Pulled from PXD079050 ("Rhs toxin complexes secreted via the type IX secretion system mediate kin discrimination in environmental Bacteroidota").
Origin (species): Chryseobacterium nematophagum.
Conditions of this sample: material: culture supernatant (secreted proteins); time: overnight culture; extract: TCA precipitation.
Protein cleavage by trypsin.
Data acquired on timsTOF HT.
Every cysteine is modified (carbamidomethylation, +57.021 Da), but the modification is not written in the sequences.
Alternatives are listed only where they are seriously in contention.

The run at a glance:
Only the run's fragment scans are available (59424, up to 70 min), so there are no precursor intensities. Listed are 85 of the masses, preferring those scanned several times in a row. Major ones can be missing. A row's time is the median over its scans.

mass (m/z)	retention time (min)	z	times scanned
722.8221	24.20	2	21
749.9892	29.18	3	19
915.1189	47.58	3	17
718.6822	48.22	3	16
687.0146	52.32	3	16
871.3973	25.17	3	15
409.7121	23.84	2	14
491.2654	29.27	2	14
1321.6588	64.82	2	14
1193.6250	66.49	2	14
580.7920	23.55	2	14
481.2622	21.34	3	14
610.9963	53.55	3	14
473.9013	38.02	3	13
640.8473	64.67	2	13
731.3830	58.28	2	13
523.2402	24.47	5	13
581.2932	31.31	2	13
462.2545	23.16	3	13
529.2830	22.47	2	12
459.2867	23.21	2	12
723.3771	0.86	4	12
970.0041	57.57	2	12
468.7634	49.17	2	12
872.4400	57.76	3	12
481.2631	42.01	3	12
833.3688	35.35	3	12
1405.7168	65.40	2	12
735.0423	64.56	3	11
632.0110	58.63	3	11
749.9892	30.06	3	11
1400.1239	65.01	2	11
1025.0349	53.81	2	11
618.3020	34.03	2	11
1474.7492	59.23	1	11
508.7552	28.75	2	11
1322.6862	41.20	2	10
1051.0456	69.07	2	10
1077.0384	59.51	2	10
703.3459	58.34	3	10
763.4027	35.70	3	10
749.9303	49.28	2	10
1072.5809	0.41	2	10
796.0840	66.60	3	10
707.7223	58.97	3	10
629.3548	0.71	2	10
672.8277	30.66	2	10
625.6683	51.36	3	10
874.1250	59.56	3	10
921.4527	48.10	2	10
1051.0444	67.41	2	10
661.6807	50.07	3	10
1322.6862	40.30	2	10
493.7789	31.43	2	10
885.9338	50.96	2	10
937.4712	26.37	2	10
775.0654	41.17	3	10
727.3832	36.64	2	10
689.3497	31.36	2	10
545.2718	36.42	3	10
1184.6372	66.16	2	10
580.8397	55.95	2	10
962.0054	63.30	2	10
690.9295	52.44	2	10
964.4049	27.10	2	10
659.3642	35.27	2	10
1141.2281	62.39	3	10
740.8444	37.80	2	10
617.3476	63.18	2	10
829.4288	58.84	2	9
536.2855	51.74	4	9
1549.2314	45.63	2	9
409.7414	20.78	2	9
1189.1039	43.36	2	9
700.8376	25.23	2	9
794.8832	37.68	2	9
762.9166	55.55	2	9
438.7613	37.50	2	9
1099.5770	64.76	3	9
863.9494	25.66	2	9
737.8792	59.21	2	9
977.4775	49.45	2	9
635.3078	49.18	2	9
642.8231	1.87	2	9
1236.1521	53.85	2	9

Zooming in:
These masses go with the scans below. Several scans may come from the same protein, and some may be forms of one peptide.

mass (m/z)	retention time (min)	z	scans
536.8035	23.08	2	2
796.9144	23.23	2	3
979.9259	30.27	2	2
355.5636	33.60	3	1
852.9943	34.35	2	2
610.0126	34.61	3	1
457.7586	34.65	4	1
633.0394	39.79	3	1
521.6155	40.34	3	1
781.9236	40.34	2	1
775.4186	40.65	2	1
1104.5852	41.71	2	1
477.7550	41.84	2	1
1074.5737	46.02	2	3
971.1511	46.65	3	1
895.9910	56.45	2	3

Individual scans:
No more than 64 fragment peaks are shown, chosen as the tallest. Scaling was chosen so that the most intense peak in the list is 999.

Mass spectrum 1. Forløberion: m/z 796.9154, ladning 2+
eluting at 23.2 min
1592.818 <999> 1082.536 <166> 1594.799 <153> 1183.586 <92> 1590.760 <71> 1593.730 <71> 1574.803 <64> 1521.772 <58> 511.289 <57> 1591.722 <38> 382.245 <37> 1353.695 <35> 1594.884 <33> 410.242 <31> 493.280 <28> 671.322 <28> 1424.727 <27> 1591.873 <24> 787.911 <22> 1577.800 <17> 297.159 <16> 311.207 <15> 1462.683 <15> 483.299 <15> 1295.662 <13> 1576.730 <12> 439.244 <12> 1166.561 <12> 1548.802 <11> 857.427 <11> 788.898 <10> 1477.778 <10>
Assigned peaks:
mz,ion
671.322,y6
857.427,y8 +SV
1082.536,y10 +PQ
1183.586,y11 +T
1353.695,y13 +GI
1424.727,y14 +A
1521.772,y15 +P
297.159,b4
410.242,b5 +I
511.289,b6 +T
1166.561,y11-NH3
493.280,b6-H2O
382.245,a5
787.911,precursor-H2O 2+
1592.818,precursor
Likeliest peptide: APAGITPQSVSNHASR
P(correct): 0.99
From: Cell surface protein SprA (sprA, A0A3M7LCK4)

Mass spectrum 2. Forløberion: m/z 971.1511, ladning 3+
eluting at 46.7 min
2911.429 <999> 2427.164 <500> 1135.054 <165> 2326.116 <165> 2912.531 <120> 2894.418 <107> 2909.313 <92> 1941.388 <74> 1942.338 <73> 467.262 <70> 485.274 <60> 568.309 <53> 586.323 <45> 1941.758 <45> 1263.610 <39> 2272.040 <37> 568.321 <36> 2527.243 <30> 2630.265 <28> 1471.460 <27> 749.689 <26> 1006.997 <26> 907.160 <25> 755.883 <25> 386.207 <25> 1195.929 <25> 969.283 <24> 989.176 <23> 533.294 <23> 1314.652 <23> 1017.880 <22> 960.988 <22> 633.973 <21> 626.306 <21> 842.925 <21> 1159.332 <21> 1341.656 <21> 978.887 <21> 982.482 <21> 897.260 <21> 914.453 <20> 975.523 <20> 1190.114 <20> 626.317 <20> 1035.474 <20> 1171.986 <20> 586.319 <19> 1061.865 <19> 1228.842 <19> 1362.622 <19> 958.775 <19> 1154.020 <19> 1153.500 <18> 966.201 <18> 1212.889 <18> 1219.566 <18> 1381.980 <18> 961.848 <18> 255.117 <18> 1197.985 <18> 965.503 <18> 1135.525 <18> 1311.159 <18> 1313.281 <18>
Assigned peaks:
mz,ion
842.925,y14 2+
1135.054,y20 2+
2326.116,y21 +G
2427.164,y22 +T
1263.610,y23 2+ +V
914.453,y25 3+ +NT
386.207,b4
485.274,b5 +V
586.319,b6 +T
467.262,b5-H2O
568.309,b6-H2O
626.317,b7-NH3
2911.429,precursor
Likeliest peptide: IGNTVTGPPTAMSPEEYKEFMLAAQTK
P(correct): 0.60
From: Cell surface protein SprA (sprA, A0A3M7LCK4), if the peptide is right

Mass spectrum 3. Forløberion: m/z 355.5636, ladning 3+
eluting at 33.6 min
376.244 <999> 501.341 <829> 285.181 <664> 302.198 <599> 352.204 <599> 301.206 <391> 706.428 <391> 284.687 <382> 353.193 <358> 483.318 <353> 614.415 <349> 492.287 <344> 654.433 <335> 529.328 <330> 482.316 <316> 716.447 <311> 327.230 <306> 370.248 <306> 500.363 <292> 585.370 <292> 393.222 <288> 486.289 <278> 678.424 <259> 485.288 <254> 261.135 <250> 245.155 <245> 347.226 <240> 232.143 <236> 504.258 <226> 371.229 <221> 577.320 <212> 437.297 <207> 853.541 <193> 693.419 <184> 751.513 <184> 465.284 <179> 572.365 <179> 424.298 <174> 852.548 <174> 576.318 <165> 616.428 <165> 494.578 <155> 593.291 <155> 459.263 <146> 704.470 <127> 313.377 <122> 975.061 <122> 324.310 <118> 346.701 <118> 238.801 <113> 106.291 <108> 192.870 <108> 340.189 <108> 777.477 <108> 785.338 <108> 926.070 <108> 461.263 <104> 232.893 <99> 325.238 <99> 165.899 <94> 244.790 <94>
Assigned peaks:
mz,ion
501.341,y4
614.415,y5 +L
376.244,y6 2+ +H
483.318,y8 2+ +IT
370.248,y3-H2O
371.229,y3-NH3
Likeliest peptide: VITHLLQIK
P(correct): 0.90
From: Noncanonical pyrimidine nucleotidase, YjjG family (D1632_00875, A0A3M7LG59)

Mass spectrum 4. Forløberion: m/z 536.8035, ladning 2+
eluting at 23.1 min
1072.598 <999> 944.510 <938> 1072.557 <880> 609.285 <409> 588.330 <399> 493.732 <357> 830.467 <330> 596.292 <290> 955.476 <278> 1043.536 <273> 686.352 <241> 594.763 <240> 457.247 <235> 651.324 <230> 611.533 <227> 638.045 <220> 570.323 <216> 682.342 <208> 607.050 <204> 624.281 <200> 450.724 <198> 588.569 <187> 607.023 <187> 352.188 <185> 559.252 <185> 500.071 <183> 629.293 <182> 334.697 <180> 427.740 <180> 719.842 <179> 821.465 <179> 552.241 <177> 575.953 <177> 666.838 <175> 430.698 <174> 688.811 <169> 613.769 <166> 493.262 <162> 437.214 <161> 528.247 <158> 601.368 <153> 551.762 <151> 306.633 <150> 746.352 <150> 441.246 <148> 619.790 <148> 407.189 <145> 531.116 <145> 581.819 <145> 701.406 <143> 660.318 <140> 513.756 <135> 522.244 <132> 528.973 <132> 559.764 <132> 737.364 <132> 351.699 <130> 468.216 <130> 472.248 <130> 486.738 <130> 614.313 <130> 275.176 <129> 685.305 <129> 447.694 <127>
Assigned peaks:
mz,ion
275.176,y3 +GAK
588.330,y6 +EAL
701.406,y7 +I
830.467,y8 +E
944.510,y9 +N
614.313,b5
570.323,y6-H2O
596.292,b5-H2O
1072.598,precursor
Likeliest peptide: KNEIEALGAK
P(correct): 0.99
From: NAD-dependent epimerase/dehydratase family protein (D1632_17125, A0A3M7L905)

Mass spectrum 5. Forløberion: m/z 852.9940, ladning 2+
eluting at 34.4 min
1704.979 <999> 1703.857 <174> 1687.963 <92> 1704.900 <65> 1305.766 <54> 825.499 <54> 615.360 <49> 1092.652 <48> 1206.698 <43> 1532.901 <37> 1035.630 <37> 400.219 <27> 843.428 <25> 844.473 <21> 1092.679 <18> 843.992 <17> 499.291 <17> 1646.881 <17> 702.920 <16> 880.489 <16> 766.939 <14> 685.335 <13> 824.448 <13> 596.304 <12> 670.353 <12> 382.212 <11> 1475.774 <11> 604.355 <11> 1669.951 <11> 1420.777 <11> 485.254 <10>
Assigned peaks:
mz,ion
615.360,y5
825.499,y7 +PL
1035.630,y9 +PI
1092.652,y10 +G
1206.698,y11 +N
1305.766,y12 +V
702.920,y13 2+ +V
1532.901,y15 +GA
766.939,y15 2+
400.219,b5
499.291,b6 +V
670.353,b8 +NG
880.489,b10 +PI
382.212,b5-H2O
596.304,b7-NH3
843.992,precursor-H2O 2+
844.473,precursor-NH3 2+
1704.979,precursor
Likeliest peptide: ATGAVVNGPIPLPTNKR
P(correct): 0.99
From: Small ribosomal subunit protein uS10 (rpsJ, A0A3M7LGA0)

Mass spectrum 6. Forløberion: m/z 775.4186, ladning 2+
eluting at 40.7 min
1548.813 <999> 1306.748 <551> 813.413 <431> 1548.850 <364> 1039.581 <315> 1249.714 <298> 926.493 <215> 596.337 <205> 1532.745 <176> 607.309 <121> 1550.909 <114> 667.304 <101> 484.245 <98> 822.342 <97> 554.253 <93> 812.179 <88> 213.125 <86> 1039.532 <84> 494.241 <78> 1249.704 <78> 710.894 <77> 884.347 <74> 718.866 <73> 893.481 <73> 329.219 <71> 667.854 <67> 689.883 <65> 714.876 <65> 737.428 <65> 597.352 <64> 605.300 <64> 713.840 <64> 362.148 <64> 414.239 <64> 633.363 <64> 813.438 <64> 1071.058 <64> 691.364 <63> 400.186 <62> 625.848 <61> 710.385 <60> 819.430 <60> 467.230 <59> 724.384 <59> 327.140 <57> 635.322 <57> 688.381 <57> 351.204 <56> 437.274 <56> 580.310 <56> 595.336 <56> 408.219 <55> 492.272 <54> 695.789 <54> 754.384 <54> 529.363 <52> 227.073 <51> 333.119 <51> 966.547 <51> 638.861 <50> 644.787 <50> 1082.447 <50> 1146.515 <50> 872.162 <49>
Assigned peaks:
mz,ion
484.245,y4
813.413,y7 +SEI
926.493,y8 +I
1039.581,y9 +L
1249.714,y11 +PI
1306.748,y12 +G
737.428,b7
467.230,y4-NH3
580.310,y5-NH3
607.309,b6-NH3
Likeliest peptide: NEGPILISEIAEHK
P(correct): 0.90
From: Rrf2 family transcriptional regulator (D1631_12825, A0A3M7TIC5)

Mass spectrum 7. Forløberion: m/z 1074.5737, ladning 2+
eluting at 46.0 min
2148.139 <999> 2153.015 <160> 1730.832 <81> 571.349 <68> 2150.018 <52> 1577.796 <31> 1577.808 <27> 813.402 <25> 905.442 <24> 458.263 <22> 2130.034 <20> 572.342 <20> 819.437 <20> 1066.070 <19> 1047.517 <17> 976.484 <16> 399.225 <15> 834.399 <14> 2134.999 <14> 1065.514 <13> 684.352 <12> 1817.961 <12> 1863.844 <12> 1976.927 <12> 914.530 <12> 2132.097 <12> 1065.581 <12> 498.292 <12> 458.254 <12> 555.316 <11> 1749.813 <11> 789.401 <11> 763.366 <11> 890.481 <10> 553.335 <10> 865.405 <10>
Assigned peaks:
mz,ion
819.437,y7
890.481,y8 +A
1577.796,y14
789.401,y14 2+
458.263,b4
571.349,b5 +I
914.530,b8 +PFV
553.335,b5-H2O
1065.581,precursor-H2O 2+
1066.070,precursor-NH3 2+
2148.139,precursor
Likeliest peptide: LTDKIPFVNTEAPSNLNFK
P(correct): 0.90
From: Cell surface protein SprA (sprA, A0A3M7LCK4)

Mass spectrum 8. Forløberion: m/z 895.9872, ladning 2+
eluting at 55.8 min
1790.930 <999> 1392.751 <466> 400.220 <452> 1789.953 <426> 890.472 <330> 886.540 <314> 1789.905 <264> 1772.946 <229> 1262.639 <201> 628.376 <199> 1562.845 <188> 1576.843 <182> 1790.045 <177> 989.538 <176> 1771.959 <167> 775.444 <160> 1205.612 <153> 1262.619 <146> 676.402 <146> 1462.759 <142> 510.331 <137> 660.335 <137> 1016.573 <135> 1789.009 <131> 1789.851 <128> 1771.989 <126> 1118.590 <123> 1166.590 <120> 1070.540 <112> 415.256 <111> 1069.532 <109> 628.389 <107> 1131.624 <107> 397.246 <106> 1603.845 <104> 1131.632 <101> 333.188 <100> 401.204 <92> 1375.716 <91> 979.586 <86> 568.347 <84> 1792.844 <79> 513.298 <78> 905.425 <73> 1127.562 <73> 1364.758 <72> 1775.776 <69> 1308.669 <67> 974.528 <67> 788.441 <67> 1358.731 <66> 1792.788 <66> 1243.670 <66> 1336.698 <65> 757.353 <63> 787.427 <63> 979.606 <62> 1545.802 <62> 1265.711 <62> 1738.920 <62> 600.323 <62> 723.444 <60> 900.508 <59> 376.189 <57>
Assigned peaks:
mz,ion
676.402,y6
886.540,y8 +PL
1131.624,y10 +NM
1562.845,y14
376.189,b3 +VEF
660.335,b6 +GNI
905.425,b8 +NM
757.353,b7-NH3
Likeliest peptide: VEFGNINMPLSTSLIR
P(correct): 0.90
From: Cell surface protein SprA (sprA, A0A3M7LCK4)
Probable second peptide in the scan: TLLSIGSEVDFPVVASR/2 at m/z 895.49, with y3 333.188, b4 415.256, y8 890.472, b9 900.508, y10 1118.590, y12 1262.639, b13 1358.731, y14 1462.759

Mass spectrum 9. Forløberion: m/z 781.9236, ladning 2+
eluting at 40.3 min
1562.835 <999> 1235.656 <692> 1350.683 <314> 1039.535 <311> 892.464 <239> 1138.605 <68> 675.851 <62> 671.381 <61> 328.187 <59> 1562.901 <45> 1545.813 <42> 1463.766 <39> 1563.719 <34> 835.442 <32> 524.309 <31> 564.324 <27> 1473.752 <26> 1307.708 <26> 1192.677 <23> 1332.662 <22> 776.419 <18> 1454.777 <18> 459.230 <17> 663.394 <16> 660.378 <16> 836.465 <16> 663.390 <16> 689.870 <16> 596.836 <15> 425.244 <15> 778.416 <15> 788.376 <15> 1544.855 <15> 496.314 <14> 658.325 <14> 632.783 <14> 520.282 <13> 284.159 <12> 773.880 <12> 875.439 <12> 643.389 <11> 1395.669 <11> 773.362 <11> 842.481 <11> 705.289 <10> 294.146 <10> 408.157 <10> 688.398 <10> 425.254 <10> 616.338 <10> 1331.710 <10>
Assigned peaks:
mz,ion
564.324,y4
663.394,y5 +V
778.416,y6 +D
835.442,y7 +G
892.464,y8 +G
1039.535,y9 +F
1138.605,y10 +V
1235.656,y11 +P
1350.683,y12 +D
675.851,y12 2+
1463.766,y13 +L
328.187,b3 +VLD
425.244,b4 +P
524.309,b5 +V
671.381,b6 +F
875.439,y8-NH3
1332.662,y12-H2O
496.314,a5
1562.835,precursor
Likeliest peptide: VLDPVFGGDVNFKR
P(correct): 0.99
From: Cell surface protein SprA (sprA, A0A3M7LCK4)

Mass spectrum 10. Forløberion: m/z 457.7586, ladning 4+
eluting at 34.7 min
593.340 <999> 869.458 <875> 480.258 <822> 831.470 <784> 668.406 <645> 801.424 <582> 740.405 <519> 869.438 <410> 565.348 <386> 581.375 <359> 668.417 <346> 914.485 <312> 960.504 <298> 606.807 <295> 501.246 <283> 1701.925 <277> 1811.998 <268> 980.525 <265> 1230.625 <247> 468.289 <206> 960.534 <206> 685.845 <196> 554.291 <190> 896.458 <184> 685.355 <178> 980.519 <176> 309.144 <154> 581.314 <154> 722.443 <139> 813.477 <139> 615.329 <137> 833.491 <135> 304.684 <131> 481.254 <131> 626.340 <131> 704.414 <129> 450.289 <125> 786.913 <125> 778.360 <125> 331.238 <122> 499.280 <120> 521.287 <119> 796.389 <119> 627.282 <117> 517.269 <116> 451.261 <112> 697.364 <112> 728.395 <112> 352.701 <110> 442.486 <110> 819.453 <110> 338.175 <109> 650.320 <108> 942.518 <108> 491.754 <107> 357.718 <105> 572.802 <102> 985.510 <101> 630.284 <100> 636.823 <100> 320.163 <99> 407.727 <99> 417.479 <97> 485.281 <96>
Assigned peaks:
mz,ion
331.238,y3 +LAK
468.289,y4 +H
581.375,y5 +L
668.406,y6 +S
831.470,y7 +Y
960.504,y8 +E
554.291,y9 2+ +F
304.684,b5 2+
499.280,b8 2+ +IFE
451.261,y4-NH3
813.477,y7-H2O
407.727,y7-NH3 2+
942.518,y8-H2O
704.414,b6-NH3
980.519,b8-NH3
1230.625,b10-NH3
615.329,b10-H2O 2+
740.405,b12-H2O 2+
480.258,PRPE internal
501.246,YSLH internal
593.340,PRPEI internal
Likeliest peptide: KPRPEIFEYSLHLAK
P(correct): 0.99
From: Noncanonical pyrimidine nucleotidase, YjjG family (D1632_00875, A0A3M7LG59)

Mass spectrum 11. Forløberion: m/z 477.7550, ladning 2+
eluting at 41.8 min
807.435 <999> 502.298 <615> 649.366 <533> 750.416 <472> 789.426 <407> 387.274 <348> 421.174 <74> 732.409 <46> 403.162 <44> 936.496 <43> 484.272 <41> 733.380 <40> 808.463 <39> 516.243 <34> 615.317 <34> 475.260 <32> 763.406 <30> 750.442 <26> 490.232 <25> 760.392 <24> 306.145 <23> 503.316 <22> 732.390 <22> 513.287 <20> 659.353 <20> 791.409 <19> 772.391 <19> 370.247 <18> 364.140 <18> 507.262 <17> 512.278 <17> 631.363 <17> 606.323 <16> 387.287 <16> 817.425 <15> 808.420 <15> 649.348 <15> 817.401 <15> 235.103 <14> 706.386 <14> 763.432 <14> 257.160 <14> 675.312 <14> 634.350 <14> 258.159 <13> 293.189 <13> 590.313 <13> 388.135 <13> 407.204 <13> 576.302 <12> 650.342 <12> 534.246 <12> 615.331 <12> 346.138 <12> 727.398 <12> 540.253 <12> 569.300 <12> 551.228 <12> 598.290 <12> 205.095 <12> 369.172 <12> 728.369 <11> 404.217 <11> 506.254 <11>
Assigned peaks:
mz,ion
387.274,y3 +LVR
502.298,y4 +D
649.366,y5 +F
750.416,y6 +T
807.435,y7 +G
404.217,y7 2+
205.095,b2 +FG
306.145,b3 +T
257.160,y2-NH3
370.247,y3-NH3
631.363,y5-H2O
732.409,y6-H2O
733.380,y6-NH3
789.426,y7-H2O
421.174,GTFD internal
Likeliest peptide: FGTFDLVR
P(correct): 0.99
From: Cell surface protein SprA (sprA, A0A3M7LCK4)

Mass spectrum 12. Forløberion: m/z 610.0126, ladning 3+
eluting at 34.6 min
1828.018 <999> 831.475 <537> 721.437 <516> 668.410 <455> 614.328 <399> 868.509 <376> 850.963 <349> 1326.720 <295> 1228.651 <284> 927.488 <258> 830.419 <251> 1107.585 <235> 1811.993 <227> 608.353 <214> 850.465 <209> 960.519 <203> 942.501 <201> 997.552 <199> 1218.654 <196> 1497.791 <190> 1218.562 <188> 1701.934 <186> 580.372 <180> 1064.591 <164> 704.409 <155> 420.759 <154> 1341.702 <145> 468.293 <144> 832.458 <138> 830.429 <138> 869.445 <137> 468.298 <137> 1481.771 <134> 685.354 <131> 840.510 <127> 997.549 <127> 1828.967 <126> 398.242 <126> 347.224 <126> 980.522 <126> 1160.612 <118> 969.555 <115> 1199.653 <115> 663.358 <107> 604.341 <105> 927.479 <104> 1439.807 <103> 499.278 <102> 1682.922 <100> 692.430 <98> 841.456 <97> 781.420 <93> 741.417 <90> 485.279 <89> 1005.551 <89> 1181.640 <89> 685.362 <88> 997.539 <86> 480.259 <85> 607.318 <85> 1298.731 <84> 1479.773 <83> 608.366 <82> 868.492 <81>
Same neutral mass as scan 10, in a different charge state and at about the same time. Shared peaks include that scan's b8 2+, y4, y6, y7 and y8.
Assigned peaks:
mz,ion
468.293,y4
668.410,y6 +SL
831.475,y7 +Y
960.519,y8 +E
1107.585,y9 +F
850.465,y14 2+
608.353,b5
721.437,b6 +I
868.509,b7 +F
997.549,b8 +E
499.278,b8 2+
1160.612,b9 +Y
1497.791,b12 +SLH
841.456,b14 2+ +LA
942.501,y8-H2O
704.409,b6-NH3
980.522,b8-NH3
1479.773,b12-H2O
832.458,b14-H2O 2+
840.510,a7
969.555,a8
1828.018,precursor
480.259,PRPE internal
850.963,y14 2+ iso1
Likeliest peptide: KPRPEIFEYSLHLAK
P(correct): 0.99
From: Noncanonical pyrimidine nucleotidase, YjjG family (D1632_00875, A0A3M7LG59)

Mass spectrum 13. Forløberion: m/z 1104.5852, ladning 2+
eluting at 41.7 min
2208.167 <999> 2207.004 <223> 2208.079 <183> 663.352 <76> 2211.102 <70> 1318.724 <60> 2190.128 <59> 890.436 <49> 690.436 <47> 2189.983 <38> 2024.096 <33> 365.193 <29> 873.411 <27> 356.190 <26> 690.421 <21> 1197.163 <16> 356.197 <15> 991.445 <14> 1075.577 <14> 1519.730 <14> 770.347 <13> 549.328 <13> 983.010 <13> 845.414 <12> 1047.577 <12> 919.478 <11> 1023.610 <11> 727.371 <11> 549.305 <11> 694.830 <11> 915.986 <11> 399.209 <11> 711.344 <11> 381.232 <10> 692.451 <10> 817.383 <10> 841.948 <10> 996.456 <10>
Assigned peaks:
mz,ion
381.232,y3 +HPK
690.436,y6 +PLV
1318.724,y12
841.948,y15 2+ +SNY
1047.577,y20 2+
356.190,b4
727.371,b8
890.436,b9 +Y
983.010,b19 2+
873.411,b9-NH3
2208.167,precursor
Likeliest peptide: NAGIIGSNYPESTTIPLVHPK
P(correct): 0.90
From: NAD-dependent epimerase/dehydratase family protein (D1632_17125, A0A3M7L905)

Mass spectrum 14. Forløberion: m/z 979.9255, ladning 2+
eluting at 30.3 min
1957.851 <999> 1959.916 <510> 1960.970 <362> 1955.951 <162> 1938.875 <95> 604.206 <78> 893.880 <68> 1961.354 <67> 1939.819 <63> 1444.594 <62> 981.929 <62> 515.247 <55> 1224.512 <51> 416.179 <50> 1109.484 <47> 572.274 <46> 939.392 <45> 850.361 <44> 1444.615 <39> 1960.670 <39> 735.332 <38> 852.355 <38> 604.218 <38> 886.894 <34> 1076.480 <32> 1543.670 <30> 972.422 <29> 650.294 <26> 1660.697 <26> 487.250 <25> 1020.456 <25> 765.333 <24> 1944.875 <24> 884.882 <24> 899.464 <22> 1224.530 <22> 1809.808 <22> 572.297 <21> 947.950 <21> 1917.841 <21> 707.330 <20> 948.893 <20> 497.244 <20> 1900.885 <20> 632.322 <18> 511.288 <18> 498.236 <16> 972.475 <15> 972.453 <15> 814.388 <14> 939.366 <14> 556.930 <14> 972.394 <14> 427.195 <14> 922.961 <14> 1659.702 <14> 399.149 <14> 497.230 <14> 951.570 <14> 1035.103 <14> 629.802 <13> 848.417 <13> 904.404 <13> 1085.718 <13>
Assigned peaks:
mz,ion
650.294,y5
852.355,y7 +SD
939.392,y8 +S
1109.484,y10 +GL
1224.512,y11 +D
1444.594,y13 +GY
1543.670,y14 +V
893.880,y16 2+ +QD
416.179,b4
515.247,b5 +V
572.274,b6 +G
735.332,b7 +Y
850.361,b8 +D
1020.456,b10 +GL
884.882,y16-H2O 2+
399.149,b4-NH3
497.230,b5-H2O
487.250,a5
Likeliest peptide: TAQDVGYDGLSSDQESMR
P(correct): 0.99
From: Cell surface protein SprA (sprA, A0A3M7LCK4)

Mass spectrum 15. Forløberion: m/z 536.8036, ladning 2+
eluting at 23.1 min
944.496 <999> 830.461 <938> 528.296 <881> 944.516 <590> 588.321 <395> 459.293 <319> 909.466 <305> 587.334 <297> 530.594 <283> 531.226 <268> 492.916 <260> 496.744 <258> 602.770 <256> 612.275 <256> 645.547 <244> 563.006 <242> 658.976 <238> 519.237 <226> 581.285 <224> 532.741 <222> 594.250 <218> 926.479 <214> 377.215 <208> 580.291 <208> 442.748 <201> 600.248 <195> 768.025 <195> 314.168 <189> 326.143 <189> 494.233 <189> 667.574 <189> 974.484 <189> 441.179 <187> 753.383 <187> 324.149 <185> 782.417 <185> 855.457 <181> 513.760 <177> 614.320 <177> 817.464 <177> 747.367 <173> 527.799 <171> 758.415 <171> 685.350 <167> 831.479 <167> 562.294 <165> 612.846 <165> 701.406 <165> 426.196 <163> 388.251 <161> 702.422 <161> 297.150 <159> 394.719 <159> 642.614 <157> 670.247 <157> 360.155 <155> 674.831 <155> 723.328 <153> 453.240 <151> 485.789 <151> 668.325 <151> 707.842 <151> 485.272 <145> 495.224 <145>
Same precursor as scan 4 and at about the same time. The peaks in common include that scan's b5, y7, y8 and y9.
Assigned peaks:
mz,ion
388.251,y4
459.293,y5 +A
701.406,y7 +IE
830.461,y8 +E
944.496,y9 +N
485.272,b4
614.320,b5 +E
685.350,b6 +A
855.457,b8 +LG
926.479,b9 +A
668.325,b6-NH3
909.466,b9-NH3
527.799,precursor-H2O 2+
528.296,precursor-NH3 2+
314.168,IEA internal
Likeliest peptide: KNEIEALGAK
P(correct): 0.99
From: NAD-dependent epimerase/dehydratase family protein (D1632_17125, A0A3M7L905)

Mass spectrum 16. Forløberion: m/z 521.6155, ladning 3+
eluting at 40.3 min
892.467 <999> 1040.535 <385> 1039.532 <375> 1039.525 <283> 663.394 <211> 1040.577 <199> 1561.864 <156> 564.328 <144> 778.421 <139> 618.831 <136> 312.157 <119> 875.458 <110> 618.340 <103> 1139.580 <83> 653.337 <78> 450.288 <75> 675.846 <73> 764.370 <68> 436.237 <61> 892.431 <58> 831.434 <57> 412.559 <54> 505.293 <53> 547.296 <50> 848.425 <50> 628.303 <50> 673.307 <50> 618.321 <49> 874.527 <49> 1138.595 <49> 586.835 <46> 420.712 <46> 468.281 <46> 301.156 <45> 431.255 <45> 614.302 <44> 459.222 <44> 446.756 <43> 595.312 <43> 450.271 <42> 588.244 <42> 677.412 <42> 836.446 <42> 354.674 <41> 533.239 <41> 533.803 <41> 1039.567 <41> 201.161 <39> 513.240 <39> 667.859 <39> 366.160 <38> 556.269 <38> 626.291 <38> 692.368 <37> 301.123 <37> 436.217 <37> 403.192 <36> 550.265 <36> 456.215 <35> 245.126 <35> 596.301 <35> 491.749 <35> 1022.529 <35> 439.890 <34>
Same neutral mass as scan 9, at another charge and at about the same time. Recurring here: that scan's y4, y5, y6, y8, y9, y10 and y12 2+.
Assigned peaks:
mz,ion
450.288,y3 +FKR
564.328,y4 +N
663.394,y5 +V
778.421,y6 +D
892.467,y8 +GG
1039.532,y9 +F
1138.595,y10 +V
618.321,y11 2+ +P
412.559,y11 3+
675.846,y12 2+ +D
547.296,y4-NH3
312.157,DPV internal
459.222,DPVF internal
1040.535,y9 iso1
Likeliest peptide: VLDPVFGGDVNFKR
P(correct): 0.99
From: Cell surface protein SprA (sprA, A0A3M7LCK4)

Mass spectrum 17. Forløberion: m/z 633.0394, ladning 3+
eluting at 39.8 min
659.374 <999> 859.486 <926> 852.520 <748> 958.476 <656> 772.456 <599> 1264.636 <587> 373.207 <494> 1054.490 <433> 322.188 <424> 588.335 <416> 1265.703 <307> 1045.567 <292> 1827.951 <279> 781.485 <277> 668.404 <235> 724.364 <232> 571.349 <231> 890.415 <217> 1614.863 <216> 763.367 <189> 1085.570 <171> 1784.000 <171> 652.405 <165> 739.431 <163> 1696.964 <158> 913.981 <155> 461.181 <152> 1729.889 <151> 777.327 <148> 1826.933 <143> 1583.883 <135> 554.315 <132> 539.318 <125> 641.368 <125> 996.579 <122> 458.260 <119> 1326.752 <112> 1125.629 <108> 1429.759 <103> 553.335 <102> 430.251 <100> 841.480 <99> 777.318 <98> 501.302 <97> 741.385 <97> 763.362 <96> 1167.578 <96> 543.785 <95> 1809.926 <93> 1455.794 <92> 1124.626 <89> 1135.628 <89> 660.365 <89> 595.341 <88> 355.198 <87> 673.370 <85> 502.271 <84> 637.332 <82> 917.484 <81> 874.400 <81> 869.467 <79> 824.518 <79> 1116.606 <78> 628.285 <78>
Assigned peaks:
mz,ion
373.207,y3 +PEK
501.302,y4 +K
588.335,y5 +S
659.374,y6 +A
772.456,y7 +L
859.486,y8 +S
430.251,y8 2+
1045.567,y9 +W
1116.606,y10 +A
1326.752,y12 +PI
1455.794,y13 +E
1583.883,y14 +K
1696.964,y15 +L
1784.000,y16 +S
595.341,y16 3+
571.349,b5
668.404,b6 +P
781.485,b7 +I
852.520,b8 +A
1125.629,b10 +WS
355.198,y3-H2O
641.368,y6-H2O
841.480,y8-H2O
553.335,b5-H2O
554.315,b5-NH3
458.260,SLKE internal
Likeliest peptide: ISLKEPIAWSLASKPEK
P(correct): 0.99
From: Cell surface protein SprA (sprA, A0A3M7LCK4)

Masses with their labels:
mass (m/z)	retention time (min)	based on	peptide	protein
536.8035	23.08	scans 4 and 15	KNEIEALGAK	NAD-dependent epimerase/dehydratase family protein (A0A3M7L905)
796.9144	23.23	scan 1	APAGITPQSVSNHASR	sprA
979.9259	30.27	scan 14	TAQDVGYDGLSSDQESMR	sprA
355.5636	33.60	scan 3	VITHLLQIK	Noncanonical pyrimidine nucleotidase, YjjG family (A0A3M7LG59)
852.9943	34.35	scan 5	ATGAVVNGPIPLPTNKR	rpsJ
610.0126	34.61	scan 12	KPRPEIFEYSLHLAK	Noncanonical pyrimidine nucleotidase, YjjG family (A0A3M7LG59)
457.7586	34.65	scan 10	KPRPEIFEYSLHLAK	Noncanonical pyrimidine nucleotidase, YjjG family (A0A3M7LG59)
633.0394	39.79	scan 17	ISLKEPIAWSLASKPEK	sprA
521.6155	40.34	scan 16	VLDPVFGGDVNFKR	sprA
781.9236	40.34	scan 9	VLDPVFGGDVNFKR	sprA
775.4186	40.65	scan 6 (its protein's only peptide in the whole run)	NEGPILISEIAEHK	Rrf2 family transcriptional regulator (A0A3M7TIC5) (rests on one peptide)
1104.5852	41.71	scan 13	NAGIIGSNYPESTTIPLVHPK	NAD-dependent epimerase/dehydratase family protein (A0A3M7L905)
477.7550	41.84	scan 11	FGTFDLVR	sprA
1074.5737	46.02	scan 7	LTDKIPFVNTEAPSNLNFK	sprA
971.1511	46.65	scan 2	IGNTVTGPPTAMSPEEYKEFMLAAQTK (uncertain)	sprA, if the peptide is right
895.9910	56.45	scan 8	VEFGNINMPLSTSLIR	sprA

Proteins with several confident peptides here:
- Scans 1, 7, 8, 9, 11, 14, 16 and 17: 7 peptides of Cell surface protein SprA (sprA, A0A3M7LCK4). These scans cover residues 240-255, 775-793, 823-839, 880-895, 1046-1063, 1224-1231 and 1431-1444 of its 2360 residues. Scan 2 may belong here too.
- Scans 3, 10 and 12: 2 peptides of Noncanonical pyrimidine nucleotidase, YjjG family (D1632_00875, A0A3M7LG59). These scans cover residues 162-176 and 220-228 of its 231 residues.
- Scans 4, 13 and 15: 2 peptides of NAD-dependent epimerase/dehydratase family protein (D1632_17125, A0A3M7L905). These scans cover residues 37-46 and 160-180 of its 293 residues.